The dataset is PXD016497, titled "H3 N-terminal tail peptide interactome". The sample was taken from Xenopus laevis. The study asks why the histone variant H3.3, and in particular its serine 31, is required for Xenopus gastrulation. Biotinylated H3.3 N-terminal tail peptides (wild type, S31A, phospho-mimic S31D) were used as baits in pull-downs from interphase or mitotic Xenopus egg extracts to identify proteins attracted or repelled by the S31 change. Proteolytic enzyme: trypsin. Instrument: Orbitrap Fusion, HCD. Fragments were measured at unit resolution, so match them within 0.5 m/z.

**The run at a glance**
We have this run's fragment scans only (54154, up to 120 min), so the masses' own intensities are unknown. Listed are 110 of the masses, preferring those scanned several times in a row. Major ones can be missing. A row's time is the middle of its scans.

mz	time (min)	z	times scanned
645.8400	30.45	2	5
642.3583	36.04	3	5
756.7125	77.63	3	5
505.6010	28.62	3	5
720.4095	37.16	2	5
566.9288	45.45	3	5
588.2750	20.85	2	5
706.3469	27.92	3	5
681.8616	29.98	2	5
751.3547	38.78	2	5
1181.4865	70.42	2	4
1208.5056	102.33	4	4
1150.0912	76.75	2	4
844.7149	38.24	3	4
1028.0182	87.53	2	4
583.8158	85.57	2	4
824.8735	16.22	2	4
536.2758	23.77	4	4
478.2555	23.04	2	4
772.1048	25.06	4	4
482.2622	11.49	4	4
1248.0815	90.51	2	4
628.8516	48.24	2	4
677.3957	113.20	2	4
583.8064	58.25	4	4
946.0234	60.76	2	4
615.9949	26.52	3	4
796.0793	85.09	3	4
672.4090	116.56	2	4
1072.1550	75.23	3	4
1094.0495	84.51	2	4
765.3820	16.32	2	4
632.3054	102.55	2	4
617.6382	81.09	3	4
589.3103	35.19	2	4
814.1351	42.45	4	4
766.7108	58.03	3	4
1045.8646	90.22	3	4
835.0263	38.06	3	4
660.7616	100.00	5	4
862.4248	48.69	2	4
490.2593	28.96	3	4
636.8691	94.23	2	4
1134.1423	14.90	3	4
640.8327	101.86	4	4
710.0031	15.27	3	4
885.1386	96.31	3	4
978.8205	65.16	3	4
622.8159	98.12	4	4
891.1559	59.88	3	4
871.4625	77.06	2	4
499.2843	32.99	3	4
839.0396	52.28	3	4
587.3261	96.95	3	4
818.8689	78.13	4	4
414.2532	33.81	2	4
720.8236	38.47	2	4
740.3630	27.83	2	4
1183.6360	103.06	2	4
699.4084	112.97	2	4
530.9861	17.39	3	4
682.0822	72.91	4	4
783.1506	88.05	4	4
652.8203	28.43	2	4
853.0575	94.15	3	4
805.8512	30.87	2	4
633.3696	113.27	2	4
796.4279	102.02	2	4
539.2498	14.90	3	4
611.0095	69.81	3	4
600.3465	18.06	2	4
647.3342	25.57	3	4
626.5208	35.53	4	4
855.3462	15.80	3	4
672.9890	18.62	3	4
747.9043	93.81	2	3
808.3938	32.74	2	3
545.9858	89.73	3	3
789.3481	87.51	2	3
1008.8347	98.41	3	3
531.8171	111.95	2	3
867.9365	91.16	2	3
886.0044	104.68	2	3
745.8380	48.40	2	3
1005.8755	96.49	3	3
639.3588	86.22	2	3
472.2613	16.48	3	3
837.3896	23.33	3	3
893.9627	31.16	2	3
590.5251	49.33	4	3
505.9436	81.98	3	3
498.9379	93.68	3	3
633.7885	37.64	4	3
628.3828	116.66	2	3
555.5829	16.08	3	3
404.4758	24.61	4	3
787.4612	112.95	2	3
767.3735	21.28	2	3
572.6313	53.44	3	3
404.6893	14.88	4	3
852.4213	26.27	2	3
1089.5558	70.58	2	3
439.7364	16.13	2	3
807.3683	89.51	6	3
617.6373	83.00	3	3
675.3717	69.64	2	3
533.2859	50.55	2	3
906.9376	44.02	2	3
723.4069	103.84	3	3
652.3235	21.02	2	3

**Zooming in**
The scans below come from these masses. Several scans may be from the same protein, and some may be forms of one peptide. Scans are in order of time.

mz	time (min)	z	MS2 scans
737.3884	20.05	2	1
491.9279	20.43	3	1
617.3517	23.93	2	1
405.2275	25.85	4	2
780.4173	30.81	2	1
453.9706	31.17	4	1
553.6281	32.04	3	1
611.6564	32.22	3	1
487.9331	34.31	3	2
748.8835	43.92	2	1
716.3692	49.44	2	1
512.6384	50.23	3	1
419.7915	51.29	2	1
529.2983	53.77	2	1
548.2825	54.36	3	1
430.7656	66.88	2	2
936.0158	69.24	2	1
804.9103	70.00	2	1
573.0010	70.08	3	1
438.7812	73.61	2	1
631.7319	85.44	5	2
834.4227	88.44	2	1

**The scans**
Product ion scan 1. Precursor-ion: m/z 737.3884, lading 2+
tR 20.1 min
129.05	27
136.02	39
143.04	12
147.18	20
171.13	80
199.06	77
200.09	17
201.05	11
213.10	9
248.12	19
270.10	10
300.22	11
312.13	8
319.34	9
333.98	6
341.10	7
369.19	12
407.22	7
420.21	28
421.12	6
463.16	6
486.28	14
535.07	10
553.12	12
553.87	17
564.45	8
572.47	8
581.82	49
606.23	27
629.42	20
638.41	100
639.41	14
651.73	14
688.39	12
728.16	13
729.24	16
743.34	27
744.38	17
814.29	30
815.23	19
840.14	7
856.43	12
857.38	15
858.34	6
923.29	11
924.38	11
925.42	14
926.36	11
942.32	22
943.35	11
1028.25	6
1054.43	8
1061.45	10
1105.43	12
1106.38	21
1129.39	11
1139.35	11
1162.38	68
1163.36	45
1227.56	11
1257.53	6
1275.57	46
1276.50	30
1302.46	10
Matched peaks: y1-H2O at 129.05, Imm-Y at 136.02, y1 at 147.18, a2 at 171.13, b2 at 199.06, y2 at 248.12, b3 at 312.13, a4 at 341.10, b4 at 369.19, y4 at 420.21, y4 iso1 at 421.12, y5 at 535.07, y10 2+ at 553.12, y11 2+ at 581.82, y6 at 606.23, y12-H2O 2+ at 629.42, y12 2+ at 638.41, precursor-H2O 2+ at 728.16, y7 at 743.34, y8 at 814.29, y8 iso1 at 815.23, y9-H2O at 924.38, y9-NH3 at 925.42, y9 at 942.32, y9 iso1 at 943.35, b10 at 1054.43, y10 at 1105.43, y11 at 1162.38, y11 iso1 at 1163.36, y12-H2O at 1257.53, y12 at 1275.57, y12 iso1 at 1276.50
Call: VVIGYQAHADTATK - 99%

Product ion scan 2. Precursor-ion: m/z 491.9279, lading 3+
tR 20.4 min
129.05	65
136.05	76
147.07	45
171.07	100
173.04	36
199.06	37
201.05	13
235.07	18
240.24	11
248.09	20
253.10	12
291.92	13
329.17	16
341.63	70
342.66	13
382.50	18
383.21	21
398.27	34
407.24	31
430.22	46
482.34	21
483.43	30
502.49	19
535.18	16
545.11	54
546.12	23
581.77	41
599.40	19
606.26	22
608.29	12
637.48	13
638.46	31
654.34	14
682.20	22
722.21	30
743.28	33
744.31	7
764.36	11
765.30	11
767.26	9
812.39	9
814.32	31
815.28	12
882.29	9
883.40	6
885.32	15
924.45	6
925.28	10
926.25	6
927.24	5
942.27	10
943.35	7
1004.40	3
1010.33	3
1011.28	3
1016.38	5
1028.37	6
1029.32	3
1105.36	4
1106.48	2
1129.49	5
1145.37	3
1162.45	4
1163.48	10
The same neutral mass as scan 1, at another charge and at about the same time. Recurring here: that scan's y6, y7, y8, y9, y10, y11, y11 2+ and y12 2+.
Matched peaks: y1-H2O at 129.05, Imm-Y at 136.05, y1 at 147.07, a2 at 171.07, b2 at 199.06, y2 at 248.09, y5 at 535.18, y11 2+ at 581.77, y6 at 606.26, y12 2+ at 638.46, y7 at 743.28, y7 iso1 at 744.31, y8 at 814.32, y8 iso1 at 815.28, y9-H2O at 924.45, y9 at 942.27, y9 iso1 at 943.35, y10 at 1105.36, y10 iso1 at 1106.48, y11-NH3 at 1145.37, y11 at 1162.45
Call: VVIGYQAHADTATK - 99%

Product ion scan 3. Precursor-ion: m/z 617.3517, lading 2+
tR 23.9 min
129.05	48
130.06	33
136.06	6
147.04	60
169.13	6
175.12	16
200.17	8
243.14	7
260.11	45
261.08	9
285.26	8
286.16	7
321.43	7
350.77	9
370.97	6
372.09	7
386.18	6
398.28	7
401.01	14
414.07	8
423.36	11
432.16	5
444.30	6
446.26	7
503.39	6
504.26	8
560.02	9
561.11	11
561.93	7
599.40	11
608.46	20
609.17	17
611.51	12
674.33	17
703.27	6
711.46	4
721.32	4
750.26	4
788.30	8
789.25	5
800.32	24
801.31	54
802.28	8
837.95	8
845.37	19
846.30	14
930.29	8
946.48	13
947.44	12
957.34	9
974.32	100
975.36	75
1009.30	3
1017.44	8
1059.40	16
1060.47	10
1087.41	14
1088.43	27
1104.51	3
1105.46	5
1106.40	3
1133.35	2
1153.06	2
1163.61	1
Matched peaks: a1 at 129.05, Imm-Y at 136.06, y1 at 147.04, y2-NH3 at 243.14, y2 at 260.11, y3-NH3 at 372.09, b3 at 398.28, b7 2+ at 423.36, y4 at 446.26, b4 at 561.11, precursor-H2O 2+ at 608.46, b5 at 674.33, b6 at 788.30, b6 iso1 at 789.25, b7 at 845.37, y8-H2O or a8 at 946.48, b8-NH3 at 957.34, b8 at 974.32, b8 iso1 at 975.36, b9 at 1087.41
Call: RLQYINGEIK - 99%

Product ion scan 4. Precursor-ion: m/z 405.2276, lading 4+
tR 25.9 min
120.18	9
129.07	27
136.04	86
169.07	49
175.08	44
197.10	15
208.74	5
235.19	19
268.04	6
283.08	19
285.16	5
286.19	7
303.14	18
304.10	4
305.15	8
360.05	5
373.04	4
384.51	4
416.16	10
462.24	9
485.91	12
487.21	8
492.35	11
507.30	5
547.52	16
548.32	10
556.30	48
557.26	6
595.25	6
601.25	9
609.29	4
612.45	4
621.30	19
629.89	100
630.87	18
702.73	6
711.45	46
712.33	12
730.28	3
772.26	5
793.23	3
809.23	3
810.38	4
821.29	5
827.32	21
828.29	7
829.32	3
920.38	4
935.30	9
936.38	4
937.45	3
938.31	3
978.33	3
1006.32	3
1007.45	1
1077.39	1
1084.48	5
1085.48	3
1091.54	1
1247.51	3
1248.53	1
Matched peaks: Imm-F at 120.18, Imm-Y at 136.04, a2 at 169.07, y1 at 175.08, b2 at 197.10, y3 2+ at 208.74, y2-H2O at 285.16, y2-NH3 at 286.19, y2 at 303.14, b3 at 360.05, y3 at 416.16, y4 at 487.21, y8 2+ at 492.35, b4 at 507.30, y9 2+ at 556.30, y5 at 601.25, y10-NH3 2+ or y10-H2O 2+ at 621.30, y10 2+ at 629.89, y11 2+ at 711.45, y6 at 730.28, y7-NH3 at 810.38, y7 at 827.32, y7 iso1 at 828.29
Call: PVYFQRPENALKR - 99%

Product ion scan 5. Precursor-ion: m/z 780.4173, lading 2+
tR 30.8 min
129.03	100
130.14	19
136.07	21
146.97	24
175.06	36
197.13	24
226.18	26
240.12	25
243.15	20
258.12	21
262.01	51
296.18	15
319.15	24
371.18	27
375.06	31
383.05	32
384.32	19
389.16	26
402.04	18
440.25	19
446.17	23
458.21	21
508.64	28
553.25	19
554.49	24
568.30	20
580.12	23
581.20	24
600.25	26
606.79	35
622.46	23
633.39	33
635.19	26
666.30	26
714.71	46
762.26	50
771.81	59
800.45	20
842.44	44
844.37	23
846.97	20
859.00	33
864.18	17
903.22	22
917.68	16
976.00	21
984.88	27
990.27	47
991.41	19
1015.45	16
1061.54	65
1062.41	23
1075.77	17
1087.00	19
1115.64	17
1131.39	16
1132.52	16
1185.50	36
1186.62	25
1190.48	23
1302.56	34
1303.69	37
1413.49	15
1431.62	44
Matched peaks: y1-H2O at 129.03, y1 at 146.97, b2-H2O at 240.12, b2 at 258.12, y2 at 262.01, b3 at 371.18, y3 at 375.06, y4 at 446.17, b5-NH3 at 553.25, y9 at 903.22, y10 at 990.27, y10 iso1 at 991.41, y11 at 1061.54, y11 iso1 at 1062.41, b12 at 1185.50, b12 iso1 at 1186.62, y13 at 1302.56, b14 at 1413.49, y14 at 1431.62
Call: KELQASGLTGEALDK - 99%

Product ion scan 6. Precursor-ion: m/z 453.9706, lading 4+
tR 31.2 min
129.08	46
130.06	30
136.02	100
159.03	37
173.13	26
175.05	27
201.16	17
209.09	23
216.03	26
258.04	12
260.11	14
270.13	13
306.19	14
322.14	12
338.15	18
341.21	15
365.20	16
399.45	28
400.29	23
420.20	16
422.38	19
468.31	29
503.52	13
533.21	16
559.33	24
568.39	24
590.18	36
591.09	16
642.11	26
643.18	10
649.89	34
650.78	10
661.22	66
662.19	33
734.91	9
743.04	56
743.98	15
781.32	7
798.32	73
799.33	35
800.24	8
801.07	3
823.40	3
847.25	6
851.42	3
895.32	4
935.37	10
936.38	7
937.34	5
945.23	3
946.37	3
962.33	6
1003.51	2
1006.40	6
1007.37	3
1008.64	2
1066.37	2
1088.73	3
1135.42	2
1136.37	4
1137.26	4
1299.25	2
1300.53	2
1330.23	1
Matched peaks: Imm-Y at 136.02, Imm-W at 159.03, a2 at 173.13, y1 at 175.05, b2 at 201.16, b4 2+ or y4-H2O 2+ at 258.04, y2 at 306.19, y7 2+ at 399.45, y3 at 420.20, y8 2+ at 468.31, y9 2+ or b13 3+ at 503.52, y4 at 533.21, y10-H2O 2+ at 559.33, y10 2+ at 568.39, y5 at 590.18, y5 iso1 at 591.09, y11 2+ at 649.89, y6 at 661.22, y6 iso1 at 662.19, y12 2+ at 743.04, y7-NH3 at 781.32, y7 at 798.32, y7 iso1 at 799.33, y8 at 935.37, y9 at 1006.40, y9 iso1 at 1007.37
Call: LSQWYEAHHAGLNMR - 99%

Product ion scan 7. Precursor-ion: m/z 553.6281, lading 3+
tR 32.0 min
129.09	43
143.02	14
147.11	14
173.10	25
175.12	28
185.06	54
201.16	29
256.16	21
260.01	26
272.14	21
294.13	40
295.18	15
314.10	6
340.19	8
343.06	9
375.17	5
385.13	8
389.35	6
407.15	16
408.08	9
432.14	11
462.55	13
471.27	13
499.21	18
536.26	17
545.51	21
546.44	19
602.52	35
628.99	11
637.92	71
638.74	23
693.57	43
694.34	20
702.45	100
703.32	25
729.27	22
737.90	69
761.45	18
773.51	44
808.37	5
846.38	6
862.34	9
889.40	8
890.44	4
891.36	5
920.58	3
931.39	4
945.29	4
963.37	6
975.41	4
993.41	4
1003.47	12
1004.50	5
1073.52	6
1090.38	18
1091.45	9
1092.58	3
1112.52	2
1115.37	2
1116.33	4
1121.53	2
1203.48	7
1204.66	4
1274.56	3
Matched peaks: y1-H2O at 129.09, y1 at 147.11, b2 at 185.06, b3 at 256.16, b4 at 385.13, y3 at 432.14, y10 2+ at 602.52, y11-H2O 2+ at 628.99, y11 2+ at 637.92, y12-H2O 2+ at 693.57, y12 2+ at 702.45, y13 2+ at 737.90, y6 at 761.45, y14 2+ at 773.51, y7 at 889.40, y7 iso1 at 890.44, y8 at 1003.47, y8 iso1 at 1004.50, y9-NH3 at 1073.52, y9 at 1090.38, y9 iso1 at 1091.45, y10 at 1203.48, y10 iso1 at 1204.66, y11 at 1274.56
Call: (ac)-AAAEALSNKELSREK - 99%

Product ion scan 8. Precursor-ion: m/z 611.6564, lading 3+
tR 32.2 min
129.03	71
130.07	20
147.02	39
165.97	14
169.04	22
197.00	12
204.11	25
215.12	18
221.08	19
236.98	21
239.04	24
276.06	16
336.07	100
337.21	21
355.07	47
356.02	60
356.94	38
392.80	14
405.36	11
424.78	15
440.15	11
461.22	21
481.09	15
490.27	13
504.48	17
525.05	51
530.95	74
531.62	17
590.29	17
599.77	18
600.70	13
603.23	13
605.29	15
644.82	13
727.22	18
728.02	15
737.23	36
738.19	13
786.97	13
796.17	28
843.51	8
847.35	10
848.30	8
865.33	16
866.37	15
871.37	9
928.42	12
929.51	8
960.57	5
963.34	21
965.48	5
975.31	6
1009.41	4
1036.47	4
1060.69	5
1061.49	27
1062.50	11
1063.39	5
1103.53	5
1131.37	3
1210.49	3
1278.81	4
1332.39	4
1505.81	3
Matched peaks: y1-H2O at 129.03, y1 at 147.02, y2 at 204.11, a2 at 215.12, y5 at 461.22, b4 at 481.09, y14 3+ or y10 2+ at 530.95, y6 at 590.29, y13 2+ at 727.22, y7 at 737.23, y7 iso1 at 738.19, y14-H2O 2+ at 786.97, y14 2+ at 796.17, y8-H2O at 847.35, y8 at 865.33, y10 at 1061.49, y10 iso1 at 1062.50
Call: LEHTYKPVQFEGSLGK - 99%

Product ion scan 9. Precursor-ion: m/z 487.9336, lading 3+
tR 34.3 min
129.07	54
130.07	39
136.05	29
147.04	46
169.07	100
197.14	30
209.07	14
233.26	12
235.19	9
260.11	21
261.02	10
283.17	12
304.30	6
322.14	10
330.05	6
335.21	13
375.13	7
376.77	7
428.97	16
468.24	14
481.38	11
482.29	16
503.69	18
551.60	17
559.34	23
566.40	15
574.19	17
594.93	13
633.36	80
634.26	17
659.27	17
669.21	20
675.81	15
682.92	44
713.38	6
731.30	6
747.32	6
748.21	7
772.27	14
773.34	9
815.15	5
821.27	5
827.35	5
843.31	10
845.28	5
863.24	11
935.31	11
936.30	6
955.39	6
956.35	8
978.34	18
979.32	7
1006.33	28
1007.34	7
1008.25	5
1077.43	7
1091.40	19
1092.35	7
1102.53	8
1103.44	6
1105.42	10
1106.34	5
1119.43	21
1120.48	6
Against scan 4, this peptide measures about 156.10 Da lighter. Recurring here: that scan's b2. Moved by the same mass, divided by the ion's charge: that scan's y2 to 147.04 (y1 here), y3 to 260.11 (y2 here), y6 to 574.19 (y5 here), y10 2+ to 551.60 (y9 2+ here), y11 2+ to 633.36 (y10 2+ here).
Matched peaks: y1-H2O at 129.07, Imm-Y at 136.05, y1 at 147.04, a2 at 169.07, b2 at 197.14, y2 at 260.11, y9 2+ at 551.60, b9 2+ at 566.40, y5 at 574.19, y10 2+ at 633.36, y11 2+ at 682.92, y7 at 827.35, y8 at 955.39, y9 at 1102.53, y9 iso1 at 1103.44
Call: PVYFQRPENALK - 99%

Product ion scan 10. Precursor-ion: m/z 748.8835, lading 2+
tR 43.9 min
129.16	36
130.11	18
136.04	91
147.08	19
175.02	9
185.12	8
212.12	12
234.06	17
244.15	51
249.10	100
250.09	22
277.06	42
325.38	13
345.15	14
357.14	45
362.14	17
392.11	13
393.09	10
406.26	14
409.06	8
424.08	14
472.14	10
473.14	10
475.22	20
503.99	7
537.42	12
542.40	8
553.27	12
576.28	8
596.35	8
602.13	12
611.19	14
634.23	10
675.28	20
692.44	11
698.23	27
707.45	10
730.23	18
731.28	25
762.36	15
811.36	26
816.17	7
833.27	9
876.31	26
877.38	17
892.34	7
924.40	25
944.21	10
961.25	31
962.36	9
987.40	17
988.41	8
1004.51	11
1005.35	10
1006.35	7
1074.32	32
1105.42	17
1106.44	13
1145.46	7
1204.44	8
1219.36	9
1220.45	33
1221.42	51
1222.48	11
Matched peaks: y1 at 147.08, y2 at 234.06, a2 at 249.10, b2 at 277.06, y3-NH3 at 345.15, y3 at 362.14, b3 at 392.11, y4 at 475.22, y10 2+ at 553.27, y6 at 675.28, y7 at 762.36, y8 at 876.31, y8 iso1 at 877.38, b8-NH3 at 892.34, y9-NH3 at 987.40, y9-NH3 iso1 at 988.41, y9 at 1004.51, y10 at 1105.42, y10 iso1 at 1106.44, y11 at 1220.45
Call: YLDTQNSSLLQSK - 99%

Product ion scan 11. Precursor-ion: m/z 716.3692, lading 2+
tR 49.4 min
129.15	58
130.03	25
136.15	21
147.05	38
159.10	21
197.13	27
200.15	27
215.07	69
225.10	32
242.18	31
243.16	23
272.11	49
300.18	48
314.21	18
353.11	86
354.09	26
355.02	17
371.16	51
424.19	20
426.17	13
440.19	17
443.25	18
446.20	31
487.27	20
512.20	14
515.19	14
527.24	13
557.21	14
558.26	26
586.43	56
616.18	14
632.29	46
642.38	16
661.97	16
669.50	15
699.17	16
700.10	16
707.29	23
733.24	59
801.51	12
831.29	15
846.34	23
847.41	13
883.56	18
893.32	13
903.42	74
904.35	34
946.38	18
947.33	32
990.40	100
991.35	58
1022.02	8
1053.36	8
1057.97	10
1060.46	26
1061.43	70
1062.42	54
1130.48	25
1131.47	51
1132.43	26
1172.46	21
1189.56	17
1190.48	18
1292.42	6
Against scan 5, the neutral mass is about 128.10 Da lighter. Shared peaks include that scan's y1, y4, y9, y10 and y11.
Matched peaks: y1-H2O at 129.15, y1 at 147.05, a2 at 215.07, b2-H2O at 225.10, b3-H2O at 353.11, b3 at 371.16, b4-H2O at 424.19, y4 at 446.20, b5-NH3 at 512.20, y5-H2O at 557.21, a6 or y5-NH3 at 558.26, y6 at 632.29, b7 at 699.17, precursor-H2O 2+ at 707.29, y7 at 733.24, y8 at 846.34, y8 iso1 at 847.41, y9 at 903.42, y9 iso1 at 904.35, y10 at 990.40, y10 iso1 at 991.35, y11 at 1061.43, y11 iso1 at 1062.42, y12 at 1189.56
Call: ELQASGLTGEALDK - 90%; else ELQASGLTGDALEK - 10%
The fragments do not clearly separate these candidates.

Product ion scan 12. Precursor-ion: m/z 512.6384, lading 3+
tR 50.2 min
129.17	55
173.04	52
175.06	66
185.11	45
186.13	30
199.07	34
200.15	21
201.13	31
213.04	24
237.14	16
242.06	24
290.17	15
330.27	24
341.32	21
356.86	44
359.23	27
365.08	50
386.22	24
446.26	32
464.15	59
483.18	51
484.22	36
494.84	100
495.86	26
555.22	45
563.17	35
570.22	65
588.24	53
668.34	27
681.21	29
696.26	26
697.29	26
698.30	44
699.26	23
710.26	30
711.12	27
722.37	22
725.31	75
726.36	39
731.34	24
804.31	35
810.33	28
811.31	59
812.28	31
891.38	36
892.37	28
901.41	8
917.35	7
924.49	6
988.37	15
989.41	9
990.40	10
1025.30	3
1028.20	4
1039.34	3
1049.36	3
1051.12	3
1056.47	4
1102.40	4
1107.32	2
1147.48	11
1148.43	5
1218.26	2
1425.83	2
Matched peaks: a1 at 129.17, y1 at 175.06, y4 2+ or a2 at 242.06, y3 at 386.22, y4 at 483.18, b5 at 555.22, y5 at 570.22, b6 at 668.34, y6-NH3 or b13 2+ at 681.21, y6 at 698.30, y6 iso1 at 699.26, b7 at 725.31, b7 iso1 at 726.36, y7 at 811.31, y7 iso1 at 812.28
Call: RLATLLGLQSPPNR - 99%

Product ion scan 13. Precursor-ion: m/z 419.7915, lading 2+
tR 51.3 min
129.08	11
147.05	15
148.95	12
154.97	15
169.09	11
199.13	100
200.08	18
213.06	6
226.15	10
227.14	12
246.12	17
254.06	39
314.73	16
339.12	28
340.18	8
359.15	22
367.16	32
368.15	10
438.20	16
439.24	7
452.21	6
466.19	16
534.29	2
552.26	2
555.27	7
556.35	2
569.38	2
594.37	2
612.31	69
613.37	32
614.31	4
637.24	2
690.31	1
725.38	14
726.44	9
Matched peaks: y1-H2O at 129.08, y1 at 147.05, a2 at 199.13, b2 at 227.14, y2 at 246.12, y3 at 359.15, a5 at 452.21, y5 at 555.27, y5 iso1 at 556.35, y6 at 612.31, y6 iso1 at 613.37, y7 at 725.38, y7 iso1 at 726.44
Call: LIGPVLVK - 95%

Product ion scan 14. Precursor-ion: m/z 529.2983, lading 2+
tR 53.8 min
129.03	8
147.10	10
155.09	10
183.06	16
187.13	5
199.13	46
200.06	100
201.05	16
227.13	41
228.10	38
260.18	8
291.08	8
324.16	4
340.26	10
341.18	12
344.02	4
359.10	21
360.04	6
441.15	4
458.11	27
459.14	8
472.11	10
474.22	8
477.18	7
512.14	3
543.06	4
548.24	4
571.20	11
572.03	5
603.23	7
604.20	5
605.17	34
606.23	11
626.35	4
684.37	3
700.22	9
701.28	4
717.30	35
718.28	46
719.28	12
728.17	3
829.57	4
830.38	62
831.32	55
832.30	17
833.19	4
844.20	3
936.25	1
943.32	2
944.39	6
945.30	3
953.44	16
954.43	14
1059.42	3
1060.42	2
Matched peaks: y1-H2O at 129.03, y1 at 147.10, a2 at 200.06, y2 at 260.18, b3-NH3 at 324.16, b3 at 341.18, y3 or y6 2+ at 359.10, y8 2+ at 472.11, y4 at 474.22, y5 at 603.23, y6-NH3 at 700.22, y6-NH3 iso1 at 701.28, y6 at 717.30, y7 at 830.38
Call: NLINEDVLK - 99%

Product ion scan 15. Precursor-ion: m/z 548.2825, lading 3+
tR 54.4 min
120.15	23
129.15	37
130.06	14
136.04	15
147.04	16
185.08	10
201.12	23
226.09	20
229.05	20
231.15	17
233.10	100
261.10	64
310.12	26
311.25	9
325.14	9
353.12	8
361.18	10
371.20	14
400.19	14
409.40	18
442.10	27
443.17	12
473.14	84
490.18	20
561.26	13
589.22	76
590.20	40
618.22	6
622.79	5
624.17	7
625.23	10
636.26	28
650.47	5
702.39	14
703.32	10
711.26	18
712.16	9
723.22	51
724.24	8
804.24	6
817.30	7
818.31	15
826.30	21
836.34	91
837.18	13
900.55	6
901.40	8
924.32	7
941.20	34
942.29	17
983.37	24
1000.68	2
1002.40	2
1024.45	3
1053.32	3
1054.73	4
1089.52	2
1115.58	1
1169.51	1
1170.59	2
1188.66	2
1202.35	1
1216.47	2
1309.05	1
Matched peaks: y1-H2O or b2 2+ at 129.15, Imm-Y at 136.04, y1 at 147.04, y2 at 310.12, b3-H2O at 353.12, b3 at 371.20, b7-H2O 2+ at 400.19, b7 2+ at 409.40, b4 at 442.10, a5 at 561.26, b5 at 589.22, b11 2+ at 618.22, y5 at 624.17, b6 at 702.39, y6 at 711.26, y6 iso1 at 712.16, b7 at 817.30, y7 at 826.30, y8-NH3 at 924.32, y8 at 941.20, y8 iso1 at 942.29, b9-NH3 at 1002.40, b11-H2O at 1216.47
Call: KELAFLDDSNTVYK - 99%

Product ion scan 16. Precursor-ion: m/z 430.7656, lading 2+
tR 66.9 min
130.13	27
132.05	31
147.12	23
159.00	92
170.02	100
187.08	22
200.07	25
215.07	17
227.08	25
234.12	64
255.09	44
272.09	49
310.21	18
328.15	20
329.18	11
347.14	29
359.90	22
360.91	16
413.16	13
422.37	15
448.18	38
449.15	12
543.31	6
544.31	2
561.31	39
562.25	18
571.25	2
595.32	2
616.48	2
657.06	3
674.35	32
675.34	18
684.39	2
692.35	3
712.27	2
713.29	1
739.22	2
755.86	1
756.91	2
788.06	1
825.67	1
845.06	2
Matched peaks: y1 at 147.12, y2 at 234.12, a2 at 272.09, y3 at 347.14, b3 at 413.16, y4 at 448.18, y4 iso1 at 449.15, y5-H2O at 543.31, y5 at 561.31, y5 iso1 at 562.25, y6 at 674.35, y6 iso1 at 675.34
Call: WLITLSK - 99%

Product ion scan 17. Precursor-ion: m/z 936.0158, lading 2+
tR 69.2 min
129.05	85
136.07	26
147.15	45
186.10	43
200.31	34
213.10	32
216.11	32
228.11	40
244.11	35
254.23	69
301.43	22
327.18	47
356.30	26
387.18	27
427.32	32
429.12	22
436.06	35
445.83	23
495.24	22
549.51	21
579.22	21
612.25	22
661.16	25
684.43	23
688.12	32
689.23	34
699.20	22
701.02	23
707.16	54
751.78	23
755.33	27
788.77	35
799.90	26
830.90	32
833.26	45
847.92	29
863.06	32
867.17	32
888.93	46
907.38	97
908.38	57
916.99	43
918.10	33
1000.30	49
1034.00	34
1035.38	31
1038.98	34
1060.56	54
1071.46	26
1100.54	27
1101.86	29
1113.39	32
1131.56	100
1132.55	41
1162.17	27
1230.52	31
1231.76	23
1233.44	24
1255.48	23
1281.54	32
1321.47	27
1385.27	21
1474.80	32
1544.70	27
Matched peaks: y1-H2O at 129.05, y1 at 147.15, b2 at 213.10, y2-H2O at 228.11, b3 at 327.18, y4-NH3 at 429.12, b5-NH3 at 495.24, y6 at 661.16, y8 at 833.26, y10 at 1060.56, y11 at 1131.56, y11 iso1 at 1132.55, y12 at 1230.52, y15 at 1544.70
Call: VLNANEVANLTASQTVVK - 99%

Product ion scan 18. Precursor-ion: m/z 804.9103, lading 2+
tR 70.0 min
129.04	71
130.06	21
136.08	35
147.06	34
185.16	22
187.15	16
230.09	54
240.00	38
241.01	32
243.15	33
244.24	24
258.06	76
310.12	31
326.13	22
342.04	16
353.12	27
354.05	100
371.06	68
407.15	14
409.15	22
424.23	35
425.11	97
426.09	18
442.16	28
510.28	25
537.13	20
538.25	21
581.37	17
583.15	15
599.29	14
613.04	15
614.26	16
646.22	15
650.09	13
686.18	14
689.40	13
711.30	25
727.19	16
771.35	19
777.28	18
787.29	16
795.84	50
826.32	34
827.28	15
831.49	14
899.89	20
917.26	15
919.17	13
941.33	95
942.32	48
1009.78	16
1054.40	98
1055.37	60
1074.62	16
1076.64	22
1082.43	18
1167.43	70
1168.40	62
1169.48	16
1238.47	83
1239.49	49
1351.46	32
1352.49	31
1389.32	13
Matched peaks: y1-H2O at 129.04, Imm-Y at 136.08, y1 at 147.06, a2 at 230.09, b2-H2O at 240.00, b2 at 258.06, y2 at 310.12, b3-H2O at 353.12, b3-NH3 at 354.05, b3 at 371.06, y3 at 409.15, b4-H2O at 424.23, b4-NH3 at 425.11, b4-NH3 iso1 at 426.09, b4 at 442.16, y4 at 510.28, b5-H2O at 537.13, b5-NH3 at 538.25, y6 at 711.30, precursor-H2O 2+ at 795.84, y7 at 826.32, y7 iso1 at 827.28, y8 at 941.33, y8 iso1 at 942.32, y9 at 1054.40, y9 iso1 at 1055.37, b10-NH3 at 1082.43, y10 at 1167.43, y10 iso1 at 1168.40, y11 at 1238.47, y11 iso1 at 1239.49, y12 at 1351.46, y12 iso1 at 1352.49
Call: QELALLDDSNTVYK - 99%

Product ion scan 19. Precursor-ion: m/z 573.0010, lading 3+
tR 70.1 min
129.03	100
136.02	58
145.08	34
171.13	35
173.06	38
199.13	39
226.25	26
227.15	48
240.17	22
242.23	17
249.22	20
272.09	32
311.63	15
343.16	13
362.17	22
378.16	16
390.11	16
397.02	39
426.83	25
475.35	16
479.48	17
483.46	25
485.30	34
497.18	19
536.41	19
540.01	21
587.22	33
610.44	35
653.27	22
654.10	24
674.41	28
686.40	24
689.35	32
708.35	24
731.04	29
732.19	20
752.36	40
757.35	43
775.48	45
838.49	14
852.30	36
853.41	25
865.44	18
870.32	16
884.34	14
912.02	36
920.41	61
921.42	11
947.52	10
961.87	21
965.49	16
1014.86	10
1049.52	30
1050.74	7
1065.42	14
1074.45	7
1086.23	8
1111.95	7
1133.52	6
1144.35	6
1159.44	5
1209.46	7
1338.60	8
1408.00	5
Matched peaks: y1-H2O or b2 2+ at 129.03, Imm-Y at 136.02, b2-NH3 at 240.17, y3 at 362.17, y7 2+ at 426.83, y4 at 475.35, y8 2+ at 483.46, b6 at 653.27, y6 at 689.35, y13 2+ at 731.04, b7 at 752.36, y7 at 852.30, y7 iso1 at 853.41, b8 at 865.44, y8-H2O at 947.52, y8 at 965.49, b12-NH3 at 1338.60
Call: KQPALDVLYDVIKSK - 99%

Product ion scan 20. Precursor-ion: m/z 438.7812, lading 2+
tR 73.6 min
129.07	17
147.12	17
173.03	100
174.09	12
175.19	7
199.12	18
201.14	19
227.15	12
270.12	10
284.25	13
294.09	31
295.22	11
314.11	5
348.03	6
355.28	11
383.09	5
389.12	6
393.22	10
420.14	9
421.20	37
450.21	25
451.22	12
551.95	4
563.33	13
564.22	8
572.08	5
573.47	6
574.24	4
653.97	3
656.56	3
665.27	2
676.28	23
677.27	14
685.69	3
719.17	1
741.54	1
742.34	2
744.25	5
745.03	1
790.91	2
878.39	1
Matched peaks: y1-H2O at 129.07, y1 at 147.12, a2 at 173.03, b2 at 201.14, y2 at 294.09, b3 at 314.11, y3 at 393.22, y4 at 450.21, y5 at 563.33, y6 at 676.28
Call: SLLIGVFK - 99%

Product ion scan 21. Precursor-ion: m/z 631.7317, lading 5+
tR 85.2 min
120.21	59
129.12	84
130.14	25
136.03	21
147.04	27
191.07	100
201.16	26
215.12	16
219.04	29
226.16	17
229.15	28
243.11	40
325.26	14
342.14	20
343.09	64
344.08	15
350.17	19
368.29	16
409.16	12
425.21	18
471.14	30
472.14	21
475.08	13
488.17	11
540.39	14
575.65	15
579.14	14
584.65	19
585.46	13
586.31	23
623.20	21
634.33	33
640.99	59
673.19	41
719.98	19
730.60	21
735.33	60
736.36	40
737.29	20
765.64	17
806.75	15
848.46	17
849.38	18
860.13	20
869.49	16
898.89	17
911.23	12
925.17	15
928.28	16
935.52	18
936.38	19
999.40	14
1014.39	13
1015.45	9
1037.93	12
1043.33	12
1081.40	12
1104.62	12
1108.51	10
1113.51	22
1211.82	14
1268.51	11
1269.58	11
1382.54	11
Matched peaks: Imm-F at 120.21, y1-H2O at 129.12, Imm-Y at 136.03, y1 at 147.04, a2 at 191.07, b2 at 219.04, y3 at 343.09, y6 2+ at 368.29, y4 at 471.14, y5 at 634.33, y6 at 735.33, y7 at 848.46, y23 3+ at 898.89, y8 at 935.52, y19 2+ at 1113.51, y11 at 1268.51, y11 iso1 at 1269.58
Call: AFNQVEIKPEM(ox)IGHYLGEFSITYKPVK - 98%

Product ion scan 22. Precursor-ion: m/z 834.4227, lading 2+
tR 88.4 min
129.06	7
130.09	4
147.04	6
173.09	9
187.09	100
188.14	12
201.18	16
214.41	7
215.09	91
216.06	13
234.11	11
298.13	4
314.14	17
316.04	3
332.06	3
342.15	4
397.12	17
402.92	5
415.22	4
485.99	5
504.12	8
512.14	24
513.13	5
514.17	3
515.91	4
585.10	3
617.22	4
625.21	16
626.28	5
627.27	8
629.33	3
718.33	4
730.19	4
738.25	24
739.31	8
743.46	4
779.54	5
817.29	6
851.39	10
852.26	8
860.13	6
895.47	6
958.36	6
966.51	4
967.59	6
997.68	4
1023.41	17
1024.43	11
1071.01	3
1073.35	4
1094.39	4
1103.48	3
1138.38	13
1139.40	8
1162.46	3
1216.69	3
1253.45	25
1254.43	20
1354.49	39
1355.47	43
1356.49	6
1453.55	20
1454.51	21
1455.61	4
Matched peaks: y1-H2O at 129.06, y1 at 147.04, a2 at 187.09, b2 at 215.09, y2 at 234.11, b3 at 314.14, y3 or b4-H2O at 397.12, b4 at 415.22, y4 or b5-H2O at 512.14, a6 at 617.22, y5 at 625.21, y5 iso1 at 626.28, y6 at 738.25, y6 iso1 at 739.31, b8 at 817.29, y7 at 851.39, y8 at 966.51, y9 at 1023.41, y9 iso1 at 1024.43, y10 at 1138.38, y10 iso1 at 1139.40, y11 at 1253.45, y11 iso1 at 1254.43, y12 at 1354.49, y13 at 1453.55, y13 iso1 at 1454.51
Call: TLVTDDGDILLDYSK - 99%

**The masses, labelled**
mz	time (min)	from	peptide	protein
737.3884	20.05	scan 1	VVIGYQAHADTATK	Eukaryotic translation initiation factor 4E type 1B (A0A974HRS2)
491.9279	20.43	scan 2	VVIGYQAHADTATK	Eukaryotic translation initiation factor 4E type 1B (A0A974HRS2)
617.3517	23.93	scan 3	RLQYINGEIK	Prefoldin subunit 6 (A0A974C443)
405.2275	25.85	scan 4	PVYFQRPENALKR	eif3a
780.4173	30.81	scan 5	KELQASGLTGEALDK	gpi.S
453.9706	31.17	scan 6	LSQWYEAHHAGLNMR	gpi.S
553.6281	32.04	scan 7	(ac)-AAAEALSNKELSREK	Eukaryotic translation initiation factor 4E type 1B (A0A974HRS2)
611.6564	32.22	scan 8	LEHTYKPVQFEGSLGK	patl1
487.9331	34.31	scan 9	PVYFQRPENALK	eif3a
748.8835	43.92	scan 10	YLDTQNSSLLQSK	patl1
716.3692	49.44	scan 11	ELQASGLTGEALDK	gpi.S
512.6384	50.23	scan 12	RLATLLGLQSPPNR	eif3a
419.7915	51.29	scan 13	LIGPVLVK	Prefoldin subunit 6 (A0A974C443)
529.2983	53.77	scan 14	NLINEDVLK	gpi.S
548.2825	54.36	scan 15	KELAFLDDSNTVYK	Prefoldin subunit 6 (A0A974C443)
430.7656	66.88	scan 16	WLITLSK	Eukaryotic translation initiation factor 4E type 1B (A0A974HRS2)
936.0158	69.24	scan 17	VLNANEVANLTASQTVVK	chd8.L
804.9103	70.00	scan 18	QELALLDDSNTVYK	a variant or close relative of Prefoldin subunit 6 (A0A974C443)
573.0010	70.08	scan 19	KQPALDVLYDVIKSK	eif3a
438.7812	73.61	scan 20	SLLIGVFK	chd8.L
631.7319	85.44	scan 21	AFNQVEIKPEM(ox)IGHYLGEFSITYKPVK	rps15
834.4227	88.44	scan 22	TLVTDDGDILLDYSK	gpi.S

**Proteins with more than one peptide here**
- Scans 1, 2, 7 and 16: 3 peptides of Eukaryotic translation initiation factor 4E type 1B (XELAEV_18021360mg, A0A974HRS2). These scans cover residues 2-16, 113-119 and 193-206 of its 217 residues.
- Scans 3, 13, 15 and 18: 4 peptides of Prefoldin subunit 6 (XELAEV_18042420mg, A0A974C443) or of its close relatives.
- Scans 4, 9, 12 and 19: 4 peptides of Eukaryotic translation initiation factor 3 subunit A (eif3a, A2VD00). These scans cover residues 2-14, 24-38 and 354-367 of its 1424 residues.
- Scans 5, 6, 11, 14 and 22: 5 peptides of Glucose-6-phosphate isomerase (gpi.S, Q6GP33). These scans cover residues 12-26, 42-65 and 446-460 of its 553 residues.
- Scans 8 and 10: 2 peptides of Protein PAT1 homolog 1 (patl1, Q32N92). These scans cover residues 426-441 and 698-710 of its 718 residues.
- Scans 17 and 20: 2 peptides of Chromodomain-helicase-DNA-binding protein 8 (chd8.L, A0A8J0V5F4). These scans cover residues 365-382 and 1579-1586 of its 2338 residues.